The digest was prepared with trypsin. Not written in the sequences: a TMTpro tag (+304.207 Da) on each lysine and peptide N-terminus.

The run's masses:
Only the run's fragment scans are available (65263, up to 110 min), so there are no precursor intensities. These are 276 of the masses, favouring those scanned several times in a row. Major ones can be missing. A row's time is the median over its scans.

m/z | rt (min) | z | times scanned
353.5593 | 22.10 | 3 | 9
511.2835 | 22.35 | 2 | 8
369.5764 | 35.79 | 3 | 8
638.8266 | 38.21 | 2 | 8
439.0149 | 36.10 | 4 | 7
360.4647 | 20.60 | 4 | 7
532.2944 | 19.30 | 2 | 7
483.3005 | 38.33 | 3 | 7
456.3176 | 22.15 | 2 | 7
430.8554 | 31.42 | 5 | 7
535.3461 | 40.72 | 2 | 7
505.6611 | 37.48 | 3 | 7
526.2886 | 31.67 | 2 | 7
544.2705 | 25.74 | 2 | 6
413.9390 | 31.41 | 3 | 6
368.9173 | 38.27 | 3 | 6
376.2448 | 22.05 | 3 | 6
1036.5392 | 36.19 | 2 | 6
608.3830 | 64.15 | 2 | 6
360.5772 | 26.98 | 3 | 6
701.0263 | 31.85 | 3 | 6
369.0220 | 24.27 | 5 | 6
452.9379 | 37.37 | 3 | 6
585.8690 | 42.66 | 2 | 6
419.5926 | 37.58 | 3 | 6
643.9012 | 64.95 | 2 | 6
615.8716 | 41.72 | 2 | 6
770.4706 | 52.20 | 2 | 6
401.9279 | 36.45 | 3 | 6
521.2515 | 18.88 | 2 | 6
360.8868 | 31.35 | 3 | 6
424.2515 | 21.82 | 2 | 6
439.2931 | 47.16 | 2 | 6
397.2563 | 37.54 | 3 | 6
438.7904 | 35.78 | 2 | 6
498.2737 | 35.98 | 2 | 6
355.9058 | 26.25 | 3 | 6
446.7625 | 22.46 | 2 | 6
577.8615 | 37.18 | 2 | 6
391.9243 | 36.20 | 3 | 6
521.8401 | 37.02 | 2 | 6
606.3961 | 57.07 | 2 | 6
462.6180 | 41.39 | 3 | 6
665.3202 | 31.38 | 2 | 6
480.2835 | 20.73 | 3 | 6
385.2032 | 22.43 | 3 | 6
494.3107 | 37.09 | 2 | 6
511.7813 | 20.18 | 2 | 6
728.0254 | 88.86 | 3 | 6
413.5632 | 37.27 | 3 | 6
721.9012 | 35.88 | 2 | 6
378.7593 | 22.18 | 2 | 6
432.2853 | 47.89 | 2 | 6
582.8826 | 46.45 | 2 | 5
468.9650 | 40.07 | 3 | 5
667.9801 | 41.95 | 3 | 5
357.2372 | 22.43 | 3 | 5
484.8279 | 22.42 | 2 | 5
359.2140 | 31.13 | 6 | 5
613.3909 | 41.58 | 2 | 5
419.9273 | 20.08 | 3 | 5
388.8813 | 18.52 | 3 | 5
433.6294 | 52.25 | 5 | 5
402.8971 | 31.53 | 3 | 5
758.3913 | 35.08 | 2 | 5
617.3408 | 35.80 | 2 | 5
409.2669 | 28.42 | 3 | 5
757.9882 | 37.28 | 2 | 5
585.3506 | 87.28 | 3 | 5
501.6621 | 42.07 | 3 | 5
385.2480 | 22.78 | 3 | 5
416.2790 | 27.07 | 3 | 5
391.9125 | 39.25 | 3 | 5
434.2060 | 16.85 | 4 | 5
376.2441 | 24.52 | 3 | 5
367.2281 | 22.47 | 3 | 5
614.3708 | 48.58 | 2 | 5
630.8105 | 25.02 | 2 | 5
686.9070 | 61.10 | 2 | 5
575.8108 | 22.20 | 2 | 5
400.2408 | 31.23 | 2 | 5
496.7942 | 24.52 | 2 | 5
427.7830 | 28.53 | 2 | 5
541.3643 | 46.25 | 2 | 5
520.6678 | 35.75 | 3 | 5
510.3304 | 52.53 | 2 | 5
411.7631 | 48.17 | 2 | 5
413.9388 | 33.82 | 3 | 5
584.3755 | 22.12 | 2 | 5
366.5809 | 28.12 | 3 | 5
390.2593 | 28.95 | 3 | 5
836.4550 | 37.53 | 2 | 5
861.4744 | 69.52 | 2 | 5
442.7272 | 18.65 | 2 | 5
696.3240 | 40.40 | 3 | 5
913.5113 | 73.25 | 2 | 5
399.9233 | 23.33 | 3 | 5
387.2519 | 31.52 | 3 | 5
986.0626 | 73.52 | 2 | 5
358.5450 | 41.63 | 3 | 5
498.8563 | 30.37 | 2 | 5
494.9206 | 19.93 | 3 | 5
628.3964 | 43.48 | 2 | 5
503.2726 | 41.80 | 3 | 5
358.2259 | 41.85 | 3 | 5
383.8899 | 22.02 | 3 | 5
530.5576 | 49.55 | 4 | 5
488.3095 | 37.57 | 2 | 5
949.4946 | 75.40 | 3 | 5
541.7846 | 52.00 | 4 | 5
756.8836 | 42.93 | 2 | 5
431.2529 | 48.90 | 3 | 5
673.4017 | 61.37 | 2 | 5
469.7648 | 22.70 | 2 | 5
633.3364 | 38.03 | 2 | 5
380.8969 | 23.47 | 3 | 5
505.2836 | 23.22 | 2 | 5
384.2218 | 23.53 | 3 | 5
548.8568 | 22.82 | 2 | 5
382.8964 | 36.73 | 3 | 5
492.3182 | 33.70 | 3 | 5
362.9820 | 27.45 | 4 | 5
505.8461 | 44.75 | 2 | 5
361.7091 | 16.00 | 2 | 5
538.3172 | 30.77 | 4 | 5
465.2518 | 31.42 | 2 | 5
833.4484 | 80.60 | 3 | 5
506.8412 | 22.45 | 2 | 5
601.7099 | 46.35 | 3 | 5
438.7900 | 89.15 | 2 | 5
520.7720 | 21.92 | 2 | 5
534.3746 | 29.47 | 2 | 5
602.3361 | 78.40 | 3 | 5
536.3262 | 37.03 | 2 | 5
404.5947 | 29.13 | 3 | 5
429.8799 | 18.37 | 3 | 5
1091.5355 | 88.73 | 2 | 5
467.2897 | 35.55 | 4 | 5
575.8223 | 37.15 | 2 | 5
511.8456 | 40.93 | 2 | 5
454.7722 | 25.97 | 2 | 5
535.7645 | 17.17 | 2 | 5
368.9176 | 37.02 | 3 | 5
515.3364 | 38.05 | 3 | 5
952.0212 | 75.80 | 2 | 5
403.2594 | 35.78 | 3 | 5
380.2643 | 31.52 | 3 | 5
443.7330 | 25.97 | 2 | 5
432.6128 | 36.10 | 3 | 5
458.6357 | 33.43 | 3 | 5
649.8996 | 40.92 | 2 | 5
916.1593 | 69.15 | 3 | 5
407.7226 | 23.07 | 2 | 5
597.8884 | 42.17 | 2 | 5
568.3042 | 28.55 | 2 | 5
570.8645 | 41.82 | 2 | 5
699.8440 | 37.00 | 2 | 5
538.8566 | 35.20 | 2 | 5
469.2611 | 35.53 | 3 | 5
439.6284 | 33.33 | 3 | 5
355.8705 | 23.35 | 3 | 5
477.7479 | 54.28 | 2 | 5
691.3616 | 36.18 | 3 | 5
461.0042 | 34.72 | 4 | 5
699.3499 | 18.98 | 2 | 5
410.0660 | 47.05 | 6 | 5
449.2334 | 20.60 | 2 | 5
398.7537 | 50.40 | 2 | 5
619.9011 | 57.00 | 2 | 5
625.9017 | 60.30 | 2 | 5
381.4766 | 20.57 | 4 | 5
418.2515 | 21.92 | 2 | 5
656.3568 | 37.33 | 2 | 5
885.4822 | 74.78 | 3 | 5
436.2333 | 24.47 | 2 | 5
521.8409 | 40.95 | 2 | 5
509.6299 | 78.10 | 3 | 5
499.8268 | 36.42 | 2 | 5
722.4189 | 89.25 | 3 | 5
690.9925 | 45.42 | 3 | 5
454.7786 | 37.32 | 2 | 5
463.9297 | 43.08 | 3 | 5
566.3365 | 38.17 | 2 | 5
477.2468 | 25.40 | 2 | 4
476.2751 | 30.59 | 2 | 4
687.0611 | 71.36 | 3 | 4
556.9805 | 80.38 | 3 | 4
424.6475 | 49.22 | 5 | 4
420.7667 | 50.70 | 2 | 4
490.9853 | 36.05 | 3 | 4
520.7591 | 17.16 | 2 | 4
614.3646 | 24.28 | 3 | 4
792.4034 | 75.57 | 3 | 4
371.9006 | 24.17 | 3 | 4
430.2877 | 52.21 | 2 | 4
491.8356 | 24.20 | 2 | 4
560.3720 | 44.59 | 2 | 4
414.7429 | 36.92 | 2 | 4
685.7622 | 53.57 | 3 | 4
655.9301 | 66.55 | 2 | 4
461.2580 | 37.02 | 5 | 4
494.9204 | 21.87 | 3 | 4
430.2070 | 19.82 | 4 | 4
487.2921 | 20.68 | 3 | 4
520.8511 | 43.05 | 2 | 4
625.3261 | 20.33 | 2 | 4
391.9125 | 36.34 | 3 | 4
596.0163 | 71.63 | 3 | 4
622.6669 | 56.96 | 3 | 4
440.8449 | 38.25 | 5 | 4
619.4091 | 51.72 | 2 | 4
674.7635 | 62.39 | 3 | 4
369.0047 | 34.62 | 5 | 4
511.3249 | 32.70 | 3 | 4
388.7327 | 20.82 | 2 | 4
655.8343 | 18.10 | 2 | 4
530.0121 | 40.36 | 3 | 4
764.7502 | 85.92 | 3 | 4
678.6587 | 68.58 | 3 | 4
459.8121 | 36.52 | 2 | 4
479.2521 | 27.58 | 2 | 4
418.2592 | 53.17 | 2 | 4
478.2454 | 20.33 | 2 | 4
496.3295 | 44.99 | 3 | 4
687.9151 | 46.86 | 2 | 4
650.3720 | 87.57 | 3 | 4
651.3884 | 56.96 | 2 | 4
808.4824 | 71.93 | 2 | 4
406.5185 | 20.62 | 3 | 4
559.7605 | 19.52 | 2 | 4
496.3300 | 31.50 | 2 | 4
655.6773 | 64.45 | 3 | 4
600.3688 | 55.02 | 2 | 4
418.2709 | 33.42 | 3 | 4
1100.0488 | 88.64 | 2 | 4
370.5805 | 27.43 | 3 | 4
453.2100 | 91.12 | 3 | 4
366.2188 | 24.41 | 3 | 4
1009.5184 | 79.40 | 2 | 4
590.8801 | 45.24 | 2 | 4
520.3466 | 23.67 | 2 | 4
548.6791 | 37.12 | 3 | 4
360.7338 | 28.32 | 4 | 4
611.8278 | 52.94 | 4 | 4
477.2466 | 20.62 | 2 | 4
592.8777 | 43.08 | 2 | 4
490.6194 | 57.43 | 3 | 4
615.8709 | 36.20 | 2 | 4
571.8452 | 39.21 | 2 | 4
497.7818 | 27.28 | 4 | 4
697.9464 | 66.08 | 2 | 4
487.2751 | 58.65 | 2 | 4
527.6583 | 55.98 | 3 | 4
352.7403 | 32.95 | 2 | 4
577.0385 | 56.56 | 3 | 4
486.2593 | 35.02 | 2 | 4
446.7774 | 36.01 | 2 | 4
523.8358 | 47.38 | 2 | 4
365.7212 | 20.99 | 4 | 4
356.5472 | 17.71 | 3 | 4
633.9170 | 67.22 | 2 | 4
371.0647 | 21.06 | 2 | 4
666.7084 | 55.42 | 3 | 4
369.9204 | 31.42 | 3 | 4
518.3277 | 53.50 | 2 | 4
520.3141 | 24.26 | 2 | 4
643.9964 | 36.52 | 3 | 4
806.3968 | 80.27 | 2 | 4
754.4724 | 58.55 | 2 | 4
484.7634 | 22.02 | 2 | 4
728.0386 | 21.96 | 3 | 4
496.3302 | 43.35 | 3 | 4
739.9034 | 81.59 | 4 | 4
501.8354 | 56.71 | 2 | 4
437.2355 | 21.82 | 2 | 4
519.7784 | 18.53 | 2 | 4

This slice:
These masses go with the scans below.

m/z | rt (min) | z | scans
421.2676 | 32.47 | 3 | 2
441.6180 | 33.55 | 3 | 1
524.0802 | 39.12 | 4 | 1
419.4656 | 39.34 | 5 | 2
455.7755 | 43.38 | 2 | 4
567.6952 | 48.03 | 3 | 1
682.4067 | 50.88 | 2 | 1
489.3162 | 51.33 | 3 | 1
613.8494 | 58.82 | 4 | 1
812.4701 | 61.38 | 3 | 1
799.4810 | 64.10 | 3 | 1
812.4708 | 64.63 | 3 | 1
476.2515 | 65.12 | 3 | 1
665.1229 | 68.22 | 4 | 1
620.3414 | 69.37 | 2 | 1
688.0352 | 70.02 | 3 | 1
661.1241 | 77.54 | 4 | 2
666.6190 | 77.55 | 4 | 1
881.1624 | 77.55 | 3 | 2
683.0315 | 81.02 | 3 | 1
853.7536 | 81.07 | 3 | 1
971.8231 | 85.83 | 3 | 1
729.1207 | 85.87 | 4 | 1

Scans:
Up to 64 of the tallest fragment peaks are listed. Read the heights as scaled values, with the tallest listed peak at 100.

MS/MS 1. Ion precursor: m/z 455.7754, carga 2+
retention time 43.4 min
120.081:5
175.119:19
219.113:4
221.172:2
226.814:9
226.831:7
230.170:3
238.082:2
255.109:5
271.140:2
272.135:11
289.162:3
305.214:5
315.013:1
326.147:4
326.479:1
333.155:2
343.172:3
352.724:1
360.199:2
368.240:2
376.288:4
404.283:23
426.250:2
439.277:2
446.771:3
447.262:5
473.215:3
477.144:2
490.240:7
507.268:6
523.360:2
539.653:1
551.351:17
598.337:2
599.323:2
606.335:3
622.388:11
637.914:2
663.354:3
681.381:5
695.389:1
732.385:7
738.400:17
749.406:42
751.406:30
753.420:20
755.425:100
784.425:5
Annotation: none made
Best match: none found

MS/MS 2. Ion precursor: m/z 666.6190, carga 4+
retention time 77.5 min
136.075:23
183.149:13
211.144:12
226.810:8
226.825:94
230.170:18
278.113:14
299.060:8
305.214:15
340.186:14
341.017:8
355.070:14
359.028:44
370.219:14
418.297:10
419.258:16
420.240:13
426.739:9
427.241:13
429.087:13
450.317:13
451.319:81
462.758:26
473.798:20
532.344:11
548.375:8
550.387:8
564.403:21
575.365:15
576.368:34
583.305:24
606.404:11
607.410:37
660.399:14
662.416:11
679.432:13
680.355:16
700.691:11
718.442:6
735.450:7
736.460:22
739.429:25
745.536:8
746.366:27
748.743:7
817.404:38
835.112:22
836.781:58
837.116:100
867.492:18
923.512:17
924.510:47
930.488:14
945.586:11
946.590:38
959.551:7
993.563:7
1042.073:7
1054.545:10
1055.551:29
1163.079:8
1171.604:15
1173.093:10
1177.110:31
Annotation:
  451.32 y(1)+
  564.40 y(2)+
  679.43 y(3)+
  867.49 y(10)++
  959.55 y(12)++
  748.74 y(14)+++
  420.24 b(1)+
  583.31 b(2)+
  746.37 b(3)+
  817.40 b(4)+
  930.49 b(5)+
  924.51 b(11)++
  136.08 immonium Y
  305.21 whole tag
Best match: DYYAIMGVKPTDDLK + a sodium ion in place of a proton (+21.982 Da) (site open) 90%

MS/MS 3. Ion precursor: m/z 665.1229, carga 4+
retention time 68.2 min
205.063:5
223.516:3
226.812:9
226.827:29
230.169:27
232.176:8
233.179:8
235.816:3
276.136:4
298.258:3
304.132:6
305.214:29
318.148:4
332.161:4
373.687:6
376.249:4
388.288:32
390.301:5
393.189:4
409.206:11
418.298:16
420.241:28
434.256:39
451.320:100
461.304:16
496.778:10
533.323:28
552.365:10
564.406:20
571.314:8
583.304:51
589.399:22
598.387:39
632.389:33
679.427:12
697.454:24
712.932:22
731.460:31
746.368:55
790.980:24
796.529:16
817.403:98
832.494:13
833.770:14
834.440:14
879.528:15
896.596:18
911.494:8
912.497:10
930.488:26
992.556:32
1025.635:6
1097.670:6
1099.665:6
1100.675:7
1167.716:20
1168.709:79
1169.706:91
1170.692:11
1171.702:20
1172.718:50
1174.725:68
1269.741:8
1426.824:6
Against scan 2, this peptide measures about 5.98 Da lighter. The peaks in common include scan 2's b(1)+, b(2)+, b(3)+, b(4)+, b(5)+, y(1)+, y(2)+ and y(3)+.
Annotation:
  451.32 y(1)+
  564.41 y(2)+
  679.43 y(3)+
  992.56 y(6)+
  496.78 y(6)++
  712.93 y(7)++
  790.98 y(9)++
  420.24 b(1)+
  583.30 b(2)+
  746.37 b(3)+
  817.40 b(4)+
  930.49 b(5)+
  304.13 internal M(+15.99)GV
  318.15 internal IM(+15.99)G
  332.16 internal AIM(+15.99)
  589.40 internal GVK
  305.21 whole tag
Best match: DYYAIM(+15.99)GVKPTDDLK 99%

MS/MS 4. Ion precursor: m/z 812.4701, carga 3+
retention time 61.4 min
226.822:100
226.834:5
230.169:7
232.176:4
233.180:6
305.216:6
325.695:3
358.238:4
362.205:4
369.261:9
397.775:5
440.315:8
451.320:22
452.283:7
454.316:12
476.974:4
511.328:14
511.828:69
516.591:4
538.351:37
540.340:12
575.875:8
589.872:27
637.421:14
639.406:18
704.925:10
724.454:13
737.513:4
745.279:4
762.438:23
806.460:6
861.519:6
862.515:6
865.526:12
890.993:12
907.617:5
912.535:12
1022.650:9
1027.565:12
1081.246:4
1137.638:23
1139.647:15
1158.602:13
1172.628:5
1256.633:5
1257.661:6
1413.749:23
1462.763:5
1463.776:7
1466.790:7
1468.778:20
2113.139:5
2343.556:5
Annotation:
  451.32 y(1)+
  538.35 y(2)+
  637.42 y(3)+
  724.45 y(4)+
  912.54 y(6)+
  1027.57 y(7)+
  1158.60 y(8)+
  1257.66 y(9)+
  1413.75 y(11)+
  737.51 b(1)+
  369.26 b(1)++
  397.78 b(2)++
  907.62 b(3)+
  454.32 b(3)++
  1022.65 b(4)+
  511.83 b(4)++
  540.34 b(5)++
  589.87 b(6)++
  639.41 b(7)++
  704.93 b(8)++
  762.44 b(9)++
  890.99 b(12)-H2O++
  806.46 parent-H2O+++
  305.22 whole tag
Best match: KGLDGVVMDTSSVSK 99%

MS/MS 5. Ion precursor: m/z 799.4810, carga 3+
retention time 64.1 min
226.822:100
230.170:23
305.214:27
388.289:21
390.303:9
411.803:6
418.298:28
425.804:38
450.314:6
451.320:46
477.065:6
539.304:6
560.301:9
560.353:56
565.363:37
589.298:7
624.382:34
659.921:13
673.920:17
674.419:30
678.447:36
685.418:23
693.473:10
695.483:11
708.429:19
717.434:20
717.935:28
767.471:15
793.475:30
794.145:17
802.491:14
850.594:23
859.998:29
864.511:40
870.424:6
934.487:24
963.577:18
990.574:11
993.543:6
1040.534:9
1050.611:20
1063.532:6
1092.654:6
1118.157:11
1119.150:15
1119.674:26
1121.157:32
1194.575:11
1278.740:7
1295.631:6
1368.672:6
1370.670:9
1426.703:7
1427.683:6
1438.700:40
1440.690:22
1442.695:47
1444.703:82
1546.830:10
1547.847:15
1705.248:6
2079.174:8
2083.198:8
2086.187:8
Annotation:
  451.32 y(1)+
  565.36 y(2)+
  678.45 y(3)+
  793.48 y(4)+
  864.51 y(5)+
  963.58 y(6)+
  1050.61 y(7)+
  1546.83 y(12)+
  418.30 b(1)+
  850.59 b(2)+
  425.80 b(2)++
  560.35 b(5)++
  624.38 b(6)++
  673.92 b(7)++
  717.43 b(8)++
  802.49 b(10)++
  860.00 b(11)++
  708.43 b(8)-H2O++
  390.30 a(1)+
  305.21 whole tag
  717.94 b(8)++ isotope
  1547.85 y(12)+ isotope
Best match: LKPGDQVSVADLNK 99%

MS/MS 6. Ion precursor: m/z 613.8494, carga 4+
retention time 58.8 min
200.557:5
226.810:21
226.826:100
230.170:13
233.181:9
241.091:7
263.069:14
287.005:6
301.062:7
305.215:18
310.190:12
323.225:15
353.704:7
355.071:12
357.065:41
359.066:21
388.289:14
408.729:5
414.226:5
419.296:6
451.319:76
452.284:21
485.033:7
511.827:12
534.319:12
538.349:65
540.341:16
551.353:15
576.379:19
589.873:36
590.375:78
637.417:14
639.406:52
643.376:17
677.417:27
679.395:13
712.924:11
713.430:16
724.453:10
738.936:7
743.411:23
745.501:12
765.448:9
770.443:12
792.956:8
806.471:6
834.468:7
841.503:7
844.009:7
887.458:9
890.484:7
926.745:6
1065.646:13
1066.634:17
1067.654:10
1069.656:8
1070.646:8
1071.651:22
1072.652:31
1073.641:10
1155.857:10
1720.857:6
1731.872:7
Annotation:
  451.32 y(1)+
  538.35 y(2)+
  637.42 y(3)+
  724.45 y(4)+
  511.83 b(4)++
  540.34 b(5)++
  589.87 b(6)++
  639.41 b(7)++
  712.92 b(8)++
  770.44 b(9)++
  305.22 whole tag
  590.38 b(6)++ isotope
  713.43 b(8)++ isotope
Best match: KGLDGVVM(+15.99)DTSSVSK isolated at M+1 90%

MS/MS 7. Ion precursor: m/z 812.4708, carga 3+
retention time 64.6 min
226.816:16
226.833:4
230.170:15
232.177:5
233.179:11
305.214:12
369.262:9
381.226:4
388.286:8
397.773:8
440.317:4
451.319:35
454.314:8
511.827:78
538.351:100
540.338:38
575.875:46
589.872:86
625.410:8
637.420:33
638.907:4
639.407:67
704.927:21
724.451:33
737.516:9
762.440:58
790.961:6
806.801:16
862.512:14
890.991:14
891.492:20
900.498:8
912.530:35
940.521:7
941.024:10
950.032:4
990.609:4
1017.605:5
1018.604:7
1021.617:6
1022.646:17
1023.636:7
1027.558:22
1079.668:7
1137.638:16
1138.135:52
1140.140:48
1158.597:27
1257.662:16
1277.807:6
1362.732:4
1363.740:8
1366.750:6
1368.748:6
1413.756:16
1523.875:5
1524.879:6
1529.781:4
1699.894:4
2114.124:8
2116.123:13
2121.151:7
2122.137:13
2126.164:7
The same precursor as scan 4, but 3 min later. Shared peaks include scan 4's y(2)+, y(3)+, y(4)+, y(6)+, y(7)+, y(8)+, y(9)+ and y(11)+.
Annotation:
  451.32 y(1)+
  538.35 y(2)+
  637.42 y(3)+
  724.45 y(4)+
  912.53 y(6)+
  1027.56 y(7)+
  1158.60 y(8)+
  1257.66 y(9)+
  1413.76 y(11)+
  737.52 b(1)+
  369.26 b(1)++
  397.77 b(2)++
  454.31 b(3)++
  1022.65 b(4)+
  511.83 b(4)++
  1079.67 b(5)+
  540.34 b(5)++
  589.87 b(6)++
  1277.81 b(7)+
  639.41 b(7)++
  704.93 b(8)++
  1523.88 b(9)+
  762.44 b(9)++
  890.99 b(12)-H2O++
  940.52 b(13)-H2O++
  941.02 b(13)-NH3++
  806.80 parent-NH3+++
  305.21 whole tag
  891.49 b(12)-H2O++ isotope
  1524.88 b(9)+ isotope
Best match: KGLDGVVMDTSSVSK 99%

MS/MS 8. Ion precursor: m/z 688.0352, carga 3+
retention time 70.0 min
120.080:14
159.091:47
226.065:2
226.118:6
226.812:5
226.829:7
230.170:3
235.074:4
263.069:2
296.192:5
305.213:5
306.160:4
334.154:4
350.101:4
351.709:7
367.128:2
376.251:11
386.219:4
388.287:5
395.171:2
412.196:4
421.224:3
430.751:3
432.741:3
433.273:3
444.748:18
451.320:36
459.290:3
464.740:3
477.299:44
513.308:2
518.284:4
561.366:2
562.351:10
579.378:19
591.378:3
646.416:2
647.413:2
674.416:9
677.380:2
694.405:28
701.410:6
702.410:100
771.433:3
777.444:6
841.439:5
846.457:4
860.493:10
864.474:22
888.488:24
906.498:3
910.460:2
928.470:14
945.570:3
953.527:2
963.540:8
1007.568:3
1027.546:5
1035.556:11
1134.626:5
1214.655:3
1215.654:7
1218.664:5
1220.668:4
Annotation:
  451.32 y(1)+
  579.38 y(2)+
  694.41 y(3)+
  841.44 y(4)+
  421.22 y(4)++
  928.47 y(5)+
  464.74 y(5)++
  1027.55 y(6)+
  376.25 b(1)+
  477.30 b(2)+
  702.41 b(4)+
  888.49 b(5)+
  1035.56 b(6)+
  1134.63 b(7)+
  561.37 y(2)-H2O+
  562.35 y(2)-NH3+
  677.38 y(3)-NH3+
  777.44 y(4)-CH4SO+
  864.47 y(5)-CH4SO+
  910.46 y(5)-H2O+
  432.74 y(5)-CH4SO++
  963.54 y(6)-CH4SO+
  459.29 b(2)-H2O+
  674.42 a(4)+
  860.49 a(5)+
  1007.57 a(6)+
  226.12 internal PQ
  235.07 internal SM(+15.99)
  263.07 internal M(+15.99)D
  306.16 internal WF-CO
  334.15 internal WF
  350.10 internal SM(+15.99)D
  412.20 internal PQW
  120.08 immonium F
  159.09 immonium W
  305.21 whole tag
Best match: ATPQWFVSM(+15.99)DQK 99%

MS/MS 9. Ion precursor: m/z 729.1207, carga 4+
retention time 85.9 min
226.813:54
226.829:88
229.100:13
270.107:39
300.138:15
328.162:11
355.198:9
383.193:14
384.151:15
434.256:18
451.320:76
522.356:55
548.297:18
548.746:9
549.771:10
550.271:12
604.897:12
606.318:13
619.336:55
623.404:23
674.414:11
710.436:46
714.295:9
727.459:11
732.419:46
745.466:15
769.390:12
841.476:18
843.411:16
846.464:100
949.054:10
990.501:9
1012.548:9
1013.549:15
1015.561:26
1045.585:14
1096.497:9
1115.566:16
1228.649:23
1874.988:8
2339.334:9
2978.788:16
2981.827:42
Annotation:
  451.32 y(1)+
  522.36 y(2)+
  623.40 y(3)+
  710.44 y(4)+
  841.48 y(5)+
  843.41 y(13)++
  434.26 b(1)+
  548.30 b(2)+
  619.34 b(3)+
  732.42 b(4)+
  846.46 b(5)+
  1115.57 b(8)+
  1228.65 b(9)+
  229.10 internal PM
  270.11 internal PGD
  300.14 internal PMA
  383.19 internal PGDL
  384.15 internal NPGD
Best match: ENALNPGDLPMAWGNGMMSTAK 99%

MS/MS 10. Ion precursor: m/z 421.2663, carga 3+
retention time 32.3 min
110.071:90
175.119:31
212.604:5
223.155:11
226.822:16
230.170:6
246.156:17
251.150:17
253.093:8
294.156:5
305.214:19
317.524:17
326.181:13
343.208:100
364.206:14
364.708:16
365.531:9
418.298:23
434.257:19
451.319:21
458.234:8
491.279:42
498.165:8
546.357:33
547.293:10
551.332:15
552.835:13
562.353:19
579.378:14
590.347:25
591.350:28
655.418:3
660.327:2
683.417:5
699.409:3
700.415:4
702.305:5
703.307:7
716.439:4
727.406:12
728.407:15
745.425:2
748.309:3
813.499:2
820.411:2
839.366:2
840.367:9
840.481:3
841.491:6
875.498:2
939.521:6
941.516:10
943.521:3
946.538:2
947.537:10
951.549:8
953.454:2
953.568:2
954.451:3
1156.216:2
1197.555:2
Annotation: none made
Best match: unknown

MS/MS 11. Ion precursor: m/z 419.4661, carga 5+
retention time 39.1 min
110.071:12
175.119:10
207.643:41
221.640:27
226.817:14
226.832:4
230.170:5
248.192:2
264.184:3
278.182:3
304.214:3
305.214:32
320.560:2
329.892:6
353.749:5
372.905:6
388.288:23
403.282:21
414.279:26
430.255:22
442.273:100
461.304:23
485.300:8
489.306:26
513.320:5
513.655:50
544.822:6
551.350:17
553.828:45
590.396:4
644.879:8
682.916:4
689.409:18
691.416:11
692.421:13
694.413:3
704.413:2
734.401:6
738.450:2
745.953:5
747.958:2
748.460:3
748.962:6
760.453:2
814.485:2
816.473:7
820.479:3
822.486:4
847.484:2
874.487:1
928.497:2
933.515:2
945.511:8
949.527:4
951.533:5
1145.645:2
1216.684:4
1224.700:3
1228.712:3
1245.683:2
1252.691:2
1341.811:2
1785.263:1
Annotation:
  175.12 y(1)+
  304.21 y(2)++
  353.75 y(3)++
  403.28 y(4)++
  489.31 y(6)++
  553.83 y(7)++
  513.66 y(8)+++
  551.35 y(9)+++
  442.27 b(1)+
  221.64 b(1)++
  278.18 b(2)++
  329.89 b(3)+++
  372.91 b(4)+++
  644.88 b(6)++
  430.26 b(6)+++
  694.41 b(7)++
  590.40 y(2)-NH3+
  544.82 y(7)-H2O++
  414.28 a(1)+
  734.40 internal KEGD
  110.07 immonium H
  305.21 whole tag
Best match: HIKEGDVVKR 99%

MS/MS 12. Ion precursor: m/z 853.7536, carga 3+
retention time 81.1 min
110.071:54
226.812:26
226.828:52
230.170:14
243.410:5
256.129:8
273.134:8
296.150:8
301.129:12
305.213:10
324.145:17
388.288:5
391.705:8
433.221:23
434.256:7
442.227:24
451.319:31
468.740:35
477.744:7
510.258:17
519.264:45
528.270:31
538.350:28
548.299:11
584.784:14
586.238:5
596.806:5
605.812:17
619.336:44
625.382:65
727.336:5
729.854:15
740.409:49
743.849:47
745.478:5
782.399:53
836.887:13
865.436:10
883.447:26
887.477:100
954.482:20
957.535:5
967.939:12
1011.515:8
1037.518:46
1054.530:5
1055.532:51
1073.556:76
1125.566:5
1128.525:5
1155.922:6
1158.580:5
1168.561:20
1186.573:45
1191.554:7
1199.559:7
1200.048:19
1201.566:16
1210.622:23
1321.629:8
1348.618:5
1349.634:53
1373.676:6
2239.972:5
Annotation:
  451.32 y(1)+
  538.35 y(2)+
  625.38 y(3)+
  740.41 y(4)+
  887.48 y(5)+
  1073.56 y(6)+
  1210.62 y(7)+
  605.81 y(7)++
  1373.68 y(8)+
  434.26 b(1)+
  548.30 b(2)+
  619.34 b(3)+
  782.40 b(4)+
  883.45 b(5)+
  954.48 b(6)+
  1055.53 b(7)+
  1186.57 b(8)+
  1349.63 b(9)+
  743.85 b(10)++
  836.89 b(11)++
  967.94 b(13)++
  596.81 y(7)-H2O++
  865.44 b(5)-H2O+
  1037.52 b(7)-H2O+
  1168.56 b(8)-H2O+
  1158.58 a(8)+
  273.13 internal YH-CO
  296.15 internal HW-CO
  301.13 internal YH
  324.15 internal HW
  586.24 internal HWFD
  110.07 immonium H
  305.21 whole tag
Best match: ENAYTATMYHWFDSSK 99%

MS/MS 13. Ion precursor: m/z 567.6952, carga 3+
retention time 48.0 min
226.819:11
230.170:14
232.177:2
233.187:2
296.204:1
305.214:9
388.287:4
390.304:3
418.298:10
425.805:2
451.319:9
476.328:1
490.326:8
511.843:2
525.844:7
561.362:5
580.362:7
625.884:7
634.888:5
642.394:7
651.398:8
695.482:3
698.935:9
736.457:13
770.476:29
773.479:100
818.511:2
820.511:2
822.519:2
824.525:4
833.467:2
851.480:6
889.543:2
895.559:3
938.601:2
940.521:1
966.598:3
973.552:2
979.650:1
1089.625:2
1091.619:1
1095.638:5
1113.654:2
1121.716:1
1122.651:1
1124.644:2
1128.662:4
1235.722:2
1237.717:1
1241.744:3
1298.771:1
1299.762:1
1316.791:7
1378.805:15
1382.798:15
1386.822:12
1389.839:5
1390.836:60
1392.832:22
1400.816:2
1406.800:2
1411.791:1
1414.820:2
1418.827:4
Annotation:
  451.32 y(1)+
  580.36 y(2)+
  651.40 y(3)+
  851.48 y(5)+
  642.39 y(6)++
  418.30 b(1)+
  425.81 b(2)++
  979.65 b(3)+
  490.33 b(3)++
  525.84 b(4)++
  1121.72 b(5)+
  561.36 b(5)++
  625.88 b(6)++
  833.47 y(5)-H2O+
  390.30 a(1)+
  305.21 whole tag
Best match: LKEAAEK 99%

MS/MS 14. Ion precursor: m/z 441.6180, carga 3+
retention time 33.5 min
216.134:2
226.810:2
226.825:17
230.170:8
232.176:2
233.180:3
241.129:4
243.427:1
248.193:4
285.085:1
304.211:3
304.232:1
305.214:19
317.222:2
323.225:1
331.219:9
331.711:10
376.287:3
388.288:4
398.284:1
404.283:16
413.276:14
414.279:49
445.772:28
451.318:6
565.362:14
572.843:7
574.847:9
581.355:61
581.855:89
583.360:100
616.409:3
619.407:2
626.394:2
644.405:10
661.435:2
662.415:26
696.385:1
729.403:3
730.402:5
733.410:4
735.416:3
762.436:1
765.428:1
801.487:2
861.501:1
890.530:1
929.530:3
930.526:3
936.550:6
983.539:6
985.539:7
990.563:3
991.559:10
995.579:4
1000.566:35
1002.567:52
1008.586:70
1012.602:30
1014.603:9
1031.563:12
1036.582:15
Annotation:
  451.32 y(1)+
  565.36 y(3)+
  662.42 y(4)+
  331.71 y(4)++
  404.28 b(1)+
  661.44 b(3)+
  331.22 b(3)++
  801.49 y(5)-NH3+
  644.41 b(3)-NH3+
  376.29 a(1)+
  305.21 whole tag
Best match: VTRPGGK 90%

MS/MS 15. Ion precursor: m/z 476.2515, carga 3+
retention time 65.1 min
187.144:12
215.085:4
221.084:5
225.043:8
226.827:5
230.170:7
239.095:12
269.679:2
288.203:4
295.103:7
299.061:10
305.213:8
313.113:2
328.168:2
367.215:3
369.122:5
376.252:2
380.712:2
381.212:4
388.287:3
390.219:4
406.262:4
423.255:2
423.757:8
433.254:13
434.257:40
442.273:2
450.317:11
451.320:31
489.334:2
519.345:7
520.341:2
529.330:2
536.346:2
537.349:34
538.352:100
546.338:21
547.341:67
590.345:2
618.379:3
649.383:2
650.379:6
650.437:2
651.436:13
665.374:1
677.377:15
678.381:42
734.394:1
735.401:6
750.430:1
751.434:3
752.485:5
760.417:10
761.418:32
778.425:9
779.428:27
Annotation: none made
Best match: no confident match

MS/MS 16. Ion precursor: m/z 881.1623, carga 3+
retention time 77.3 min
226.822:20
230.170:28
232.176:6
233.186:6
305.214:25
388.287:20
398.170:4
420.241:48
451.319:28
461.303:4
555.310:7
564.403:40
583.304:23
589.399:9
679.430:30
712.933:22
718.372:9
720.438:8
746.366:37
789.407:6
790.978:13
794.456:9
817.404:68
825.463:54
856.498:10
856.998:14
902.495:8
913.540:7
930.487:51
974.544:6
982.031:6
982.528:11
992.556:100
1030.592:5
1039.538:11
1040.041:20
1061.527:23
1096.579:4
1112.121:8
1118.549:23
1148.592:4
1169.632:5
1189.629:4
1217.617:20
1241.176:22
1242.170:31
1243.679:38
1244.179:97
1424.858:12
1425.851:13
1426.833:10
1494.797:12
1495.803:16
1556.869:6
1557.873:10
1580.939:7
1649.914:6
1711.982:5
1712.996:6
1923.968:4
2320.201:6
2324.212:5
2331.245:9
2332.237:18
Compared with scan 3, the neutral mass is about 16.00 Da lighter. The peaks in common include that scan's b(4)+, b(5)+, y(1)+, y(2)+, y(3)+, y(6)+, y(7)++ and y(9)++.
Annotation:
  451.32 y(1)+
  564.40 y(2)+
  679.43 y(3)+
  794.46 y(4)+
  992.56 y(6)+
  1424.86 y(7)+
  712.93 y(7)++
  1580.94 y(9)+
  790.98 y(9)++
  1711.98 y(10)+
  856.50 y(10)++
  420.24 b(1)+
  583.30 b(2)+
  746.37 b(3)+
  817.40 b(4)+
  930.49 b(5)+
  1061.53 b(6)+
  1118.55 b(7)+
  1217.62 b(8)+
  1649.91 b(9)+
  825.46 b(9)++
  982.03 b(12)++
  1039.54 b(13)++
  974.54 y(6)-H2O+
  555.31 a(2)+
  718.37 a(3)+
  789.41 a(4)+
  902.50 a(5)+
  1189.63 a(8)+
  398.17 internal YYA
  589.40 internal GVK
  720.44 internal MGVK
  305.21 whole tag
  857.00 y(10)++ isotope
  982.53 b(12)++ isotope
  1040.04 b(13)++ isotope
  1425.85 y(7)+ isotope
  1713.00 y(10)+ isotope
Best match: DYYAIMGVKPTDDLK 99%

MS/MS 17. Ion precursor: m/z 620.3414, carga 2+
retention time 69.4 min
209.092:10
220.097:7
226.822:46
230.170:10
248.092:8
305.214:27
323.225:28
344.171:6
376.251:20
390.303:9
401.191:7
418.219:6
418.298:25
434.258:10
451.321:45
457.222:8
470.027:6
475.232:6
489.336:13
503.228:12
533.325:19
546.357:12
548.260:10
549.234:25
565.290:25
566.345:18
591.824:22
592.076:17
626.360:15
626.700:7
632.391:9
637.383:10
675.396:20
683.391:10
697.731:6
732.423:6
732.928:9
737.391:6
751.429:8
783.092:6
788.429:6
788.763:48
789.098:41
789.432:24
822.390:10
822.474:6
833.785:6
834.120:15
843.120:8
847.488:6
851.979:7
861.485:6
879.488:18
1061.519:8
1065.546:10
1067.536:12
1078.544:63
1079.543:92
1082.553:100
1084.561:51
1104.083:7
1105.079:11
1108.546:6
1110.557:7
Annotation:
  418.22 y(3)+
  565.29 y(4)+
  822.39 y(6)+
  418.30 b(1)+
  546.36 b(2)+
  675.40 b(3)+
  822.47 b(4)+
  879.49 b(5)+
  344.17 y(2)-NH3+
  401.19 y(3)-NH3+
  548.26 y(4)-NH3+
  861.49 b(5)-H2O+
  390.30 a(1)+
  305.21 whole tag
Best match: IQEFGWR 55%; LQEFGWR 30%
The I/L forms fit the peaks equally well.

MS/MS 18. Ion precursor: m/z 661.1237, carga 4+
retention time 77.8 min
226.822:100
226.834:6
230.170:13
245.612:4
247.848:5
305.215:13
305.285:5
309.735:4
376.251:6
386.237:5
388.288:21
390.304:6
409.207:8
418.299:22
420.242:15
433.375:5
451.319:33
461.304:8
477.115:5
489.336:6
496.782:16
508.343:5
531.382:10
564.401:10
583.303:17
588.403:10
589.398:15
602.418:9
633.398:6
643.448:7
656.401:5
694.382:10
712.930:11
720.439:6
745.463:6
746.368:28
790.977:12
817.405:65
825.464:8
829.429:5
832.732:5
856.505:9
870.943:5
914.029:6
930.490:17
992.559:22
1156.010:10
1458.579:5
The same neutral mass as scan 16, at another charge and at about the same time. Shared peaks include scan 16's b(5)+, b(9)++, y(1)+, y(2)+, y(6)+, y(7)++, y(9)++ and y(10)++.
Annotation:
  451.32 y(1)+
  564.40 y(2)+
  992.56 y(6)+
  496.78 y(6)++
  712.93 y(7)++
  790.98 y(9)++
  856.51 y(10)++
  420.24 b(1)+
  583.30 b(2)+
  746.37 b(3)+
  817.41 b(4)+
  930.49 b(5)+
  825.46 b(9)++
  589.40 internal GVK
  720.44 internal MGVK
  305.22 whole tag
Best match: DYYAIMGVKPTDDLK 99%

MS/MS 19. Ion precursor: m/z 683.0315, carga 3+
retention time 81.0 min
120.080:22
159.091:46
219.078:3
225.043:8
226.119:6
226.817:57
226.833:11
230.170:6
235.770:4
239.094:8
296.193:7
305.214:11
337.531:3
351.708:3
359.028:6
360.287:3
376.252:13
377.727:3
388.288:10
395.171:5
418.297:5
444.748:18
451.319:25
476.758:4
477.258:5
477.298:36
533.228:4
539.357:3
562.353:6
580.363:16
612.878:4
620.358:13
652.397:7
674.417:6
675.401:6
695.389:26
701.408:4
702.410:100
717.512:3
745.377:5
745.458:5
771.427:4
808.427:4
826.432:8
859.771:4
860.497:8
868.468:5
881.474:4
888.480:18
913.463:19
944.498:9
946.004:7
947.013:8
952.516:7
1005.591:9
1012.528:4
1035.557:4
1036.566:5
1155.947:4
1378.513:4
Against scan 8, this peptide measures about 15.01 Da lighter. Recurring here: scan 8's b(1)+, b(2)+, b(4)+, b(6)+ and y(1)+. Shifted by that mass: scan 8's y(4)+ to 826.43, y(5)+ to 913.46, y(6)+ to 1012.53.
Annotation:
  451.32 y(1)+
  580.36 y(2)+
  695.39 y(3)+
  826.43 y(4)+
  913.46 y(5)+
  1012.53 y(6)+
  376.25 b(1)+
  477.30 b(2)+
  702.41 b(4)+
  1035.56 b(6)+
  562.35 y(2)-H2O+
  808.43 y(4)-H2O+
  674.42 a(4)+
  219.08 internal SM
  226.12 internal PQ
  120.08 immonium F
  159.09 immonium W
  305.21 whole tag
Best match: ATPQWFVSMDQ(+0.98)K 99%

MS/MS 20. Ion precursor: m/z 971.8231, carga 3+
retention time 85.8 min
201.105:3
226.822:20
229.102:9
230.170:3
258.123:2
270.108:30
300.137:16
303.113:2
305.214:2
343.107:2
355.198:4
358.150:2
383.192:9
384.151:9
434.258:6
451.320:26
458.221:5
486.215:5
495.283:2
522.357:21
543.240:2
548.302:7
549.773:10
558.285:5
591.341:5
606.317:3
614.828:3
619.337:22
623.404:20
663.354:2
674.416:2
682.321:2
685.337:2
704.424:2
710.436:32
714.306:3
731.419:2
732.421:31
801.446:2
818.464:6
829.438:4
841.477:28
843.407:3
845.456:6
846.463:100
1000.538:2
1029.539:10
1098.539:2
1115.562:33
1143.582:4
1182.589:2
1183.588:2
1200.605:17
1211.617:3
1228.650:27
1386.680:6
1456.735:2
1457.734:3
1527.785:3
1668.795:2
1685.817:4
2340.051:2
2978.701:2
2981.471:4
Same neutral mass as scan 9, in a different charge state and at about the same time. Shared peaks include that scan's b(8)+, b(9)+, y(1)+, y(2)+, y(3)+, y(4)+, y(5)+ and y(13)++.
Annotation:
  451.32 y(1)+
  522.36 y(2)+
  623.40 y(3)+
  710.44 y(4)+
  841.48 y(5)+
  1029.54 y(7)+
  1143.58 y(8)+
  1200.61 y(9)+
  1386.68 y(10)+
  1685.82 y(13)+
  843.41 y(13)++
  1183.59 y(20)++
  434.26 b(1)+
  548.30 b(2)+
  619.34 b(3)+
  732.42 b(4)+
  846.46 b(5)+
  1000.54 b(7)+
  1115.56 b(8)+
  1228.65 b(9)+
  1456.74 b(11)+
  1527.79 b(12)+
  1182.59 y(9)-H2O+
  685.34 y(10)-NH3++
  1668.80 y(13)-NH3+
  829.44 b(5)-NH3+
  1098.54 b(8)-NH3+
  1211.62 b(9)-NH3+
  591.34 a(3)+
  704.42 a(4)+
  818.46 a(5)+
  201.11 internal PM-CO
  229.10 internal PM
  258.12 internal AW
  270.11 internal PGD
  300.14 internal PMA
  303.11 internal NGM
  358.15 internal WGN
  383.19 internal PGDL
  384.15 internal NPGD
  486.22 internal PMAW
  543.24 internal PMAWG
  305.21 whole tag
  1457.73 b(11)+ isotope
Best match: ENALNPGDLPMAWGNGMMSTAK 99%

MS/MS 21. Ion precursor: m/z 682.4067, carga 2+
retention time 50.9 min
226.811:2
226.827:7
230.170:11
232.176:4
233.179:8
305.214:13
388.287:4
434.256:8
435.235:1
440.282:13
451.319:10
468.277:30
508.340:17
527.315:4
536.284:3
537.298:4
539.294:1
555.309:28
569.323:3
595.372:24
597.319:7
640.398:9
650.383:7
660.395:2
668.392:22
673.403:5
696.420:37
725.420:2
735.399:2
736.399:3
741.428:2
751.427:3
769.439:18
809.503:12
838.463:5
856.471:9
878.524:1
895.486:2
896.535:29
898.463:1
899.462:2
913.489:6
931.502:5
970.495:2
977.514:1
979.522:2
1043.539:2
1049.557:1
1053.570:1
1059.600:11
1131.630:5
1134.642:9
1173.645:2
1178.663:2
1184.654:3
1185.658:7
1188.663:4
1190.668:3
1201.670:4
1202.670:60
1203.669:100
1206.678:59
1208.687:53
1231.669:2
Annotation:
  451.32 y(1)+
  508.34 y(2)+
  595.37 y(3)+
  696.42 y(4)+
  809.50 y(5)+
  896.54 y(6)+
  468.28 b(1)+
  555.31 b(2)+
  668.39 b(3)+
  769.44 b(4)+
  856.47 b(5)+
  913.49 b(6)+
  878.52 y(6)-H2O+
  537.30 b(2)-H2O+
  650.38 b(3)-H2O+
  751.43 b(4)-H2O+
  838.46 b(5)-H2O+
  895.49 b(6)-H2O+
  440.28 a(1)+
  527.32 a(2)+
  640.40 a(3)+
  673.40 parent-H2O++
  305.21 whole tag
Best match: YSITSGK 99%

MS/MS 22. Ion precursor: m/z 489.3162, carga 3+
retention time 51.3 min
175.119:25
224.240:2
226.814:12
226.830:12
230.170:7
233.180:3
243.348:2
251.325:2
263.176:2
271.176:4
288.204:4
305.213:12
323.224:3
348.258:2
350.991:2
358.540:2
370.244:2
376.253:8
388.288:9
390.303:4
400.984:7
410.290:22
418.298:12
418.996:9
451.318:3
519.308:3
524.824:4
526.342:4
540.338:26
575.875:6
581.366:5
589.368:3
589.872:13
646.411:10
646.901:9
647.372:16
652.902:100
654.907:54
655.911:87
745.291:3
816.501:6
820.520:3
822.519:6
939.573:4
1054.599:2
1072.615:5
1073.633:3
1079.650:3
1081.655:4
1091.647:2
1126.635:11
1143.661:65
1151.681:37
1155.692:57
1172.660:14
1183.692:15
Annotation:
  175.12 y(1)+
  288.20 y(2)+
  410.29 y(4)++
  524.82 y(6)++
  418.30 b(1)+
  647.37 b(3)+
  540.34 b(4)++
  589.87 b(5)++
  646.41 b(6)++
  271.18 y(2)-NH3+
  370.24 y(3)-NH3+
  390.30 a(1)+
  305.21 whole tag
Best match: INDKVLR 98%

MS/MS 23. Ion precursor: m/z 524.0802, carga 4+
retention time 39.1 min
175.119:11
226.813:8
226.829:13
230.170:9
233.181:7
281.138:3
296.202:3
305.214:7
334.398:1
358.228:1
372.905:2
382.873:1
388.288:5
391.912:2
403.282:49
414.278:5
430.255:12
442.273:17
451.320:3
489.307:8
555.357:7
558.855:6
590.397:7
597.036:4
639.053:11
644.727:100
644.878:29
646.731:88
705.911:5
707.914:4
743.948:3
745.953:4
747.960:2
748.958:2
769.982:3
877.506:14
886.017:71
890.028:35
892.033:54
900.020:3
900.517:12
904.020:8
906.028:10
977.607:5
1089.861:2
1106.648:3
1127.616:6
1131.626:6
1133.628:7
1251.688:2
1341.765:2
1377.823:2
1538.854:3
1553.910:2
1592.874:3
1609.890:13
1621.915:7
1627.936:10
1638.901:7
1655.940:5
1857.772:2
Same neutral mass as scan 11, in a different charge state and at about the same time. Recurring here: scan 11's b(1)+, b(4)+++, b(6)++, b(6)+++, y(1)+, y(4)++ and y(6)++.
Annotation:
  175.12 y(1)+
  403.28 y(4)++
  977.61 y(6)+
  489.31 y(6)++
  1106.65 y(7)+
  769.98 y(8)++
  442.27 b(1)+
  555.36 b(2)+
  558.86 b(4)++
  372.91 b(4)+++
  391.91 b(5)+++
  644.88 b(6)++
  430.26 b(6)+++
  743.95 b(8)++
  590.40 y(2)-NH3+
  414.28 a(1)+
  305.21 whole tag
Best match: HIKEGDVVKR 99%

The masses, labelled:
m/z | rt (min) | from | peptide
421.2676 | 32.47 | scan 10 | unlabelled
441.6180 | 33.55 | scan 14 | VTRPGGK
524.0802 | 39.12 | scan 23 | HIKEGDVVKR
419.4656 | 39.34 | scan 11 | HIKEGDVVKR
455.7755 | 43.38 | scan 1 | unlabelled
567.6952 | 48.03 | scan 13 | LKEAAEK
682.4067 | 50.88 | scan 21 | YSITSGK
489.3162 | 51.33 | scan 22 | INDKVLR
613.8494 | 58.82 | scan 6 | KGLDGVVM(+15.99)DTSSVSK isolated at M+1
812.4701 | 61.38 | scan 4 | KGLDGVVMDTSSVSK
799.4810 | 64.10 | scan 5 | LKPGDQVSVADLNK
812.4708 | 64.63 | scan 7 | KGLDGVVMDTSSVSK
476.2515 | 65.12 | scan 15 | unlabelled
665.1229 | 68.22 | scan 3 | DYYAIM(+15.99)GVKPTDDLK
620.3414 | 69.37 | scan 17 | IQEFGWR (I or L uncertain)
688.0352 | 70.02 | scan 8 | ATPQWFVSM(+15.99)DQK
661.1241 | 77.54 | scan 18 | DYYAIMGVKPTDDLK
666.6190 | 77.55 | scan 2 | DYYAIMGVKPTDDLK, carrying a sodium ion in place of a proton (+21.982 Da) at an undetermined site
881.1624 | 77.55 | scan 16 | DYYAIMGVKPTDDLK
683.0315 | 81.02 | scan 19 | ATPQWFVSMDQ(+0.98)K
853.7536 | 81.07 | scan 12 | ENAYTATMYHWFDSSK
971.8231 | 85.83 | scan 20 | ENALNPGDLPMAWGNGMMSTAK
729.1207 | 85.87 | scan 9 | ENALNPGDLPMAWGNGMMSTAK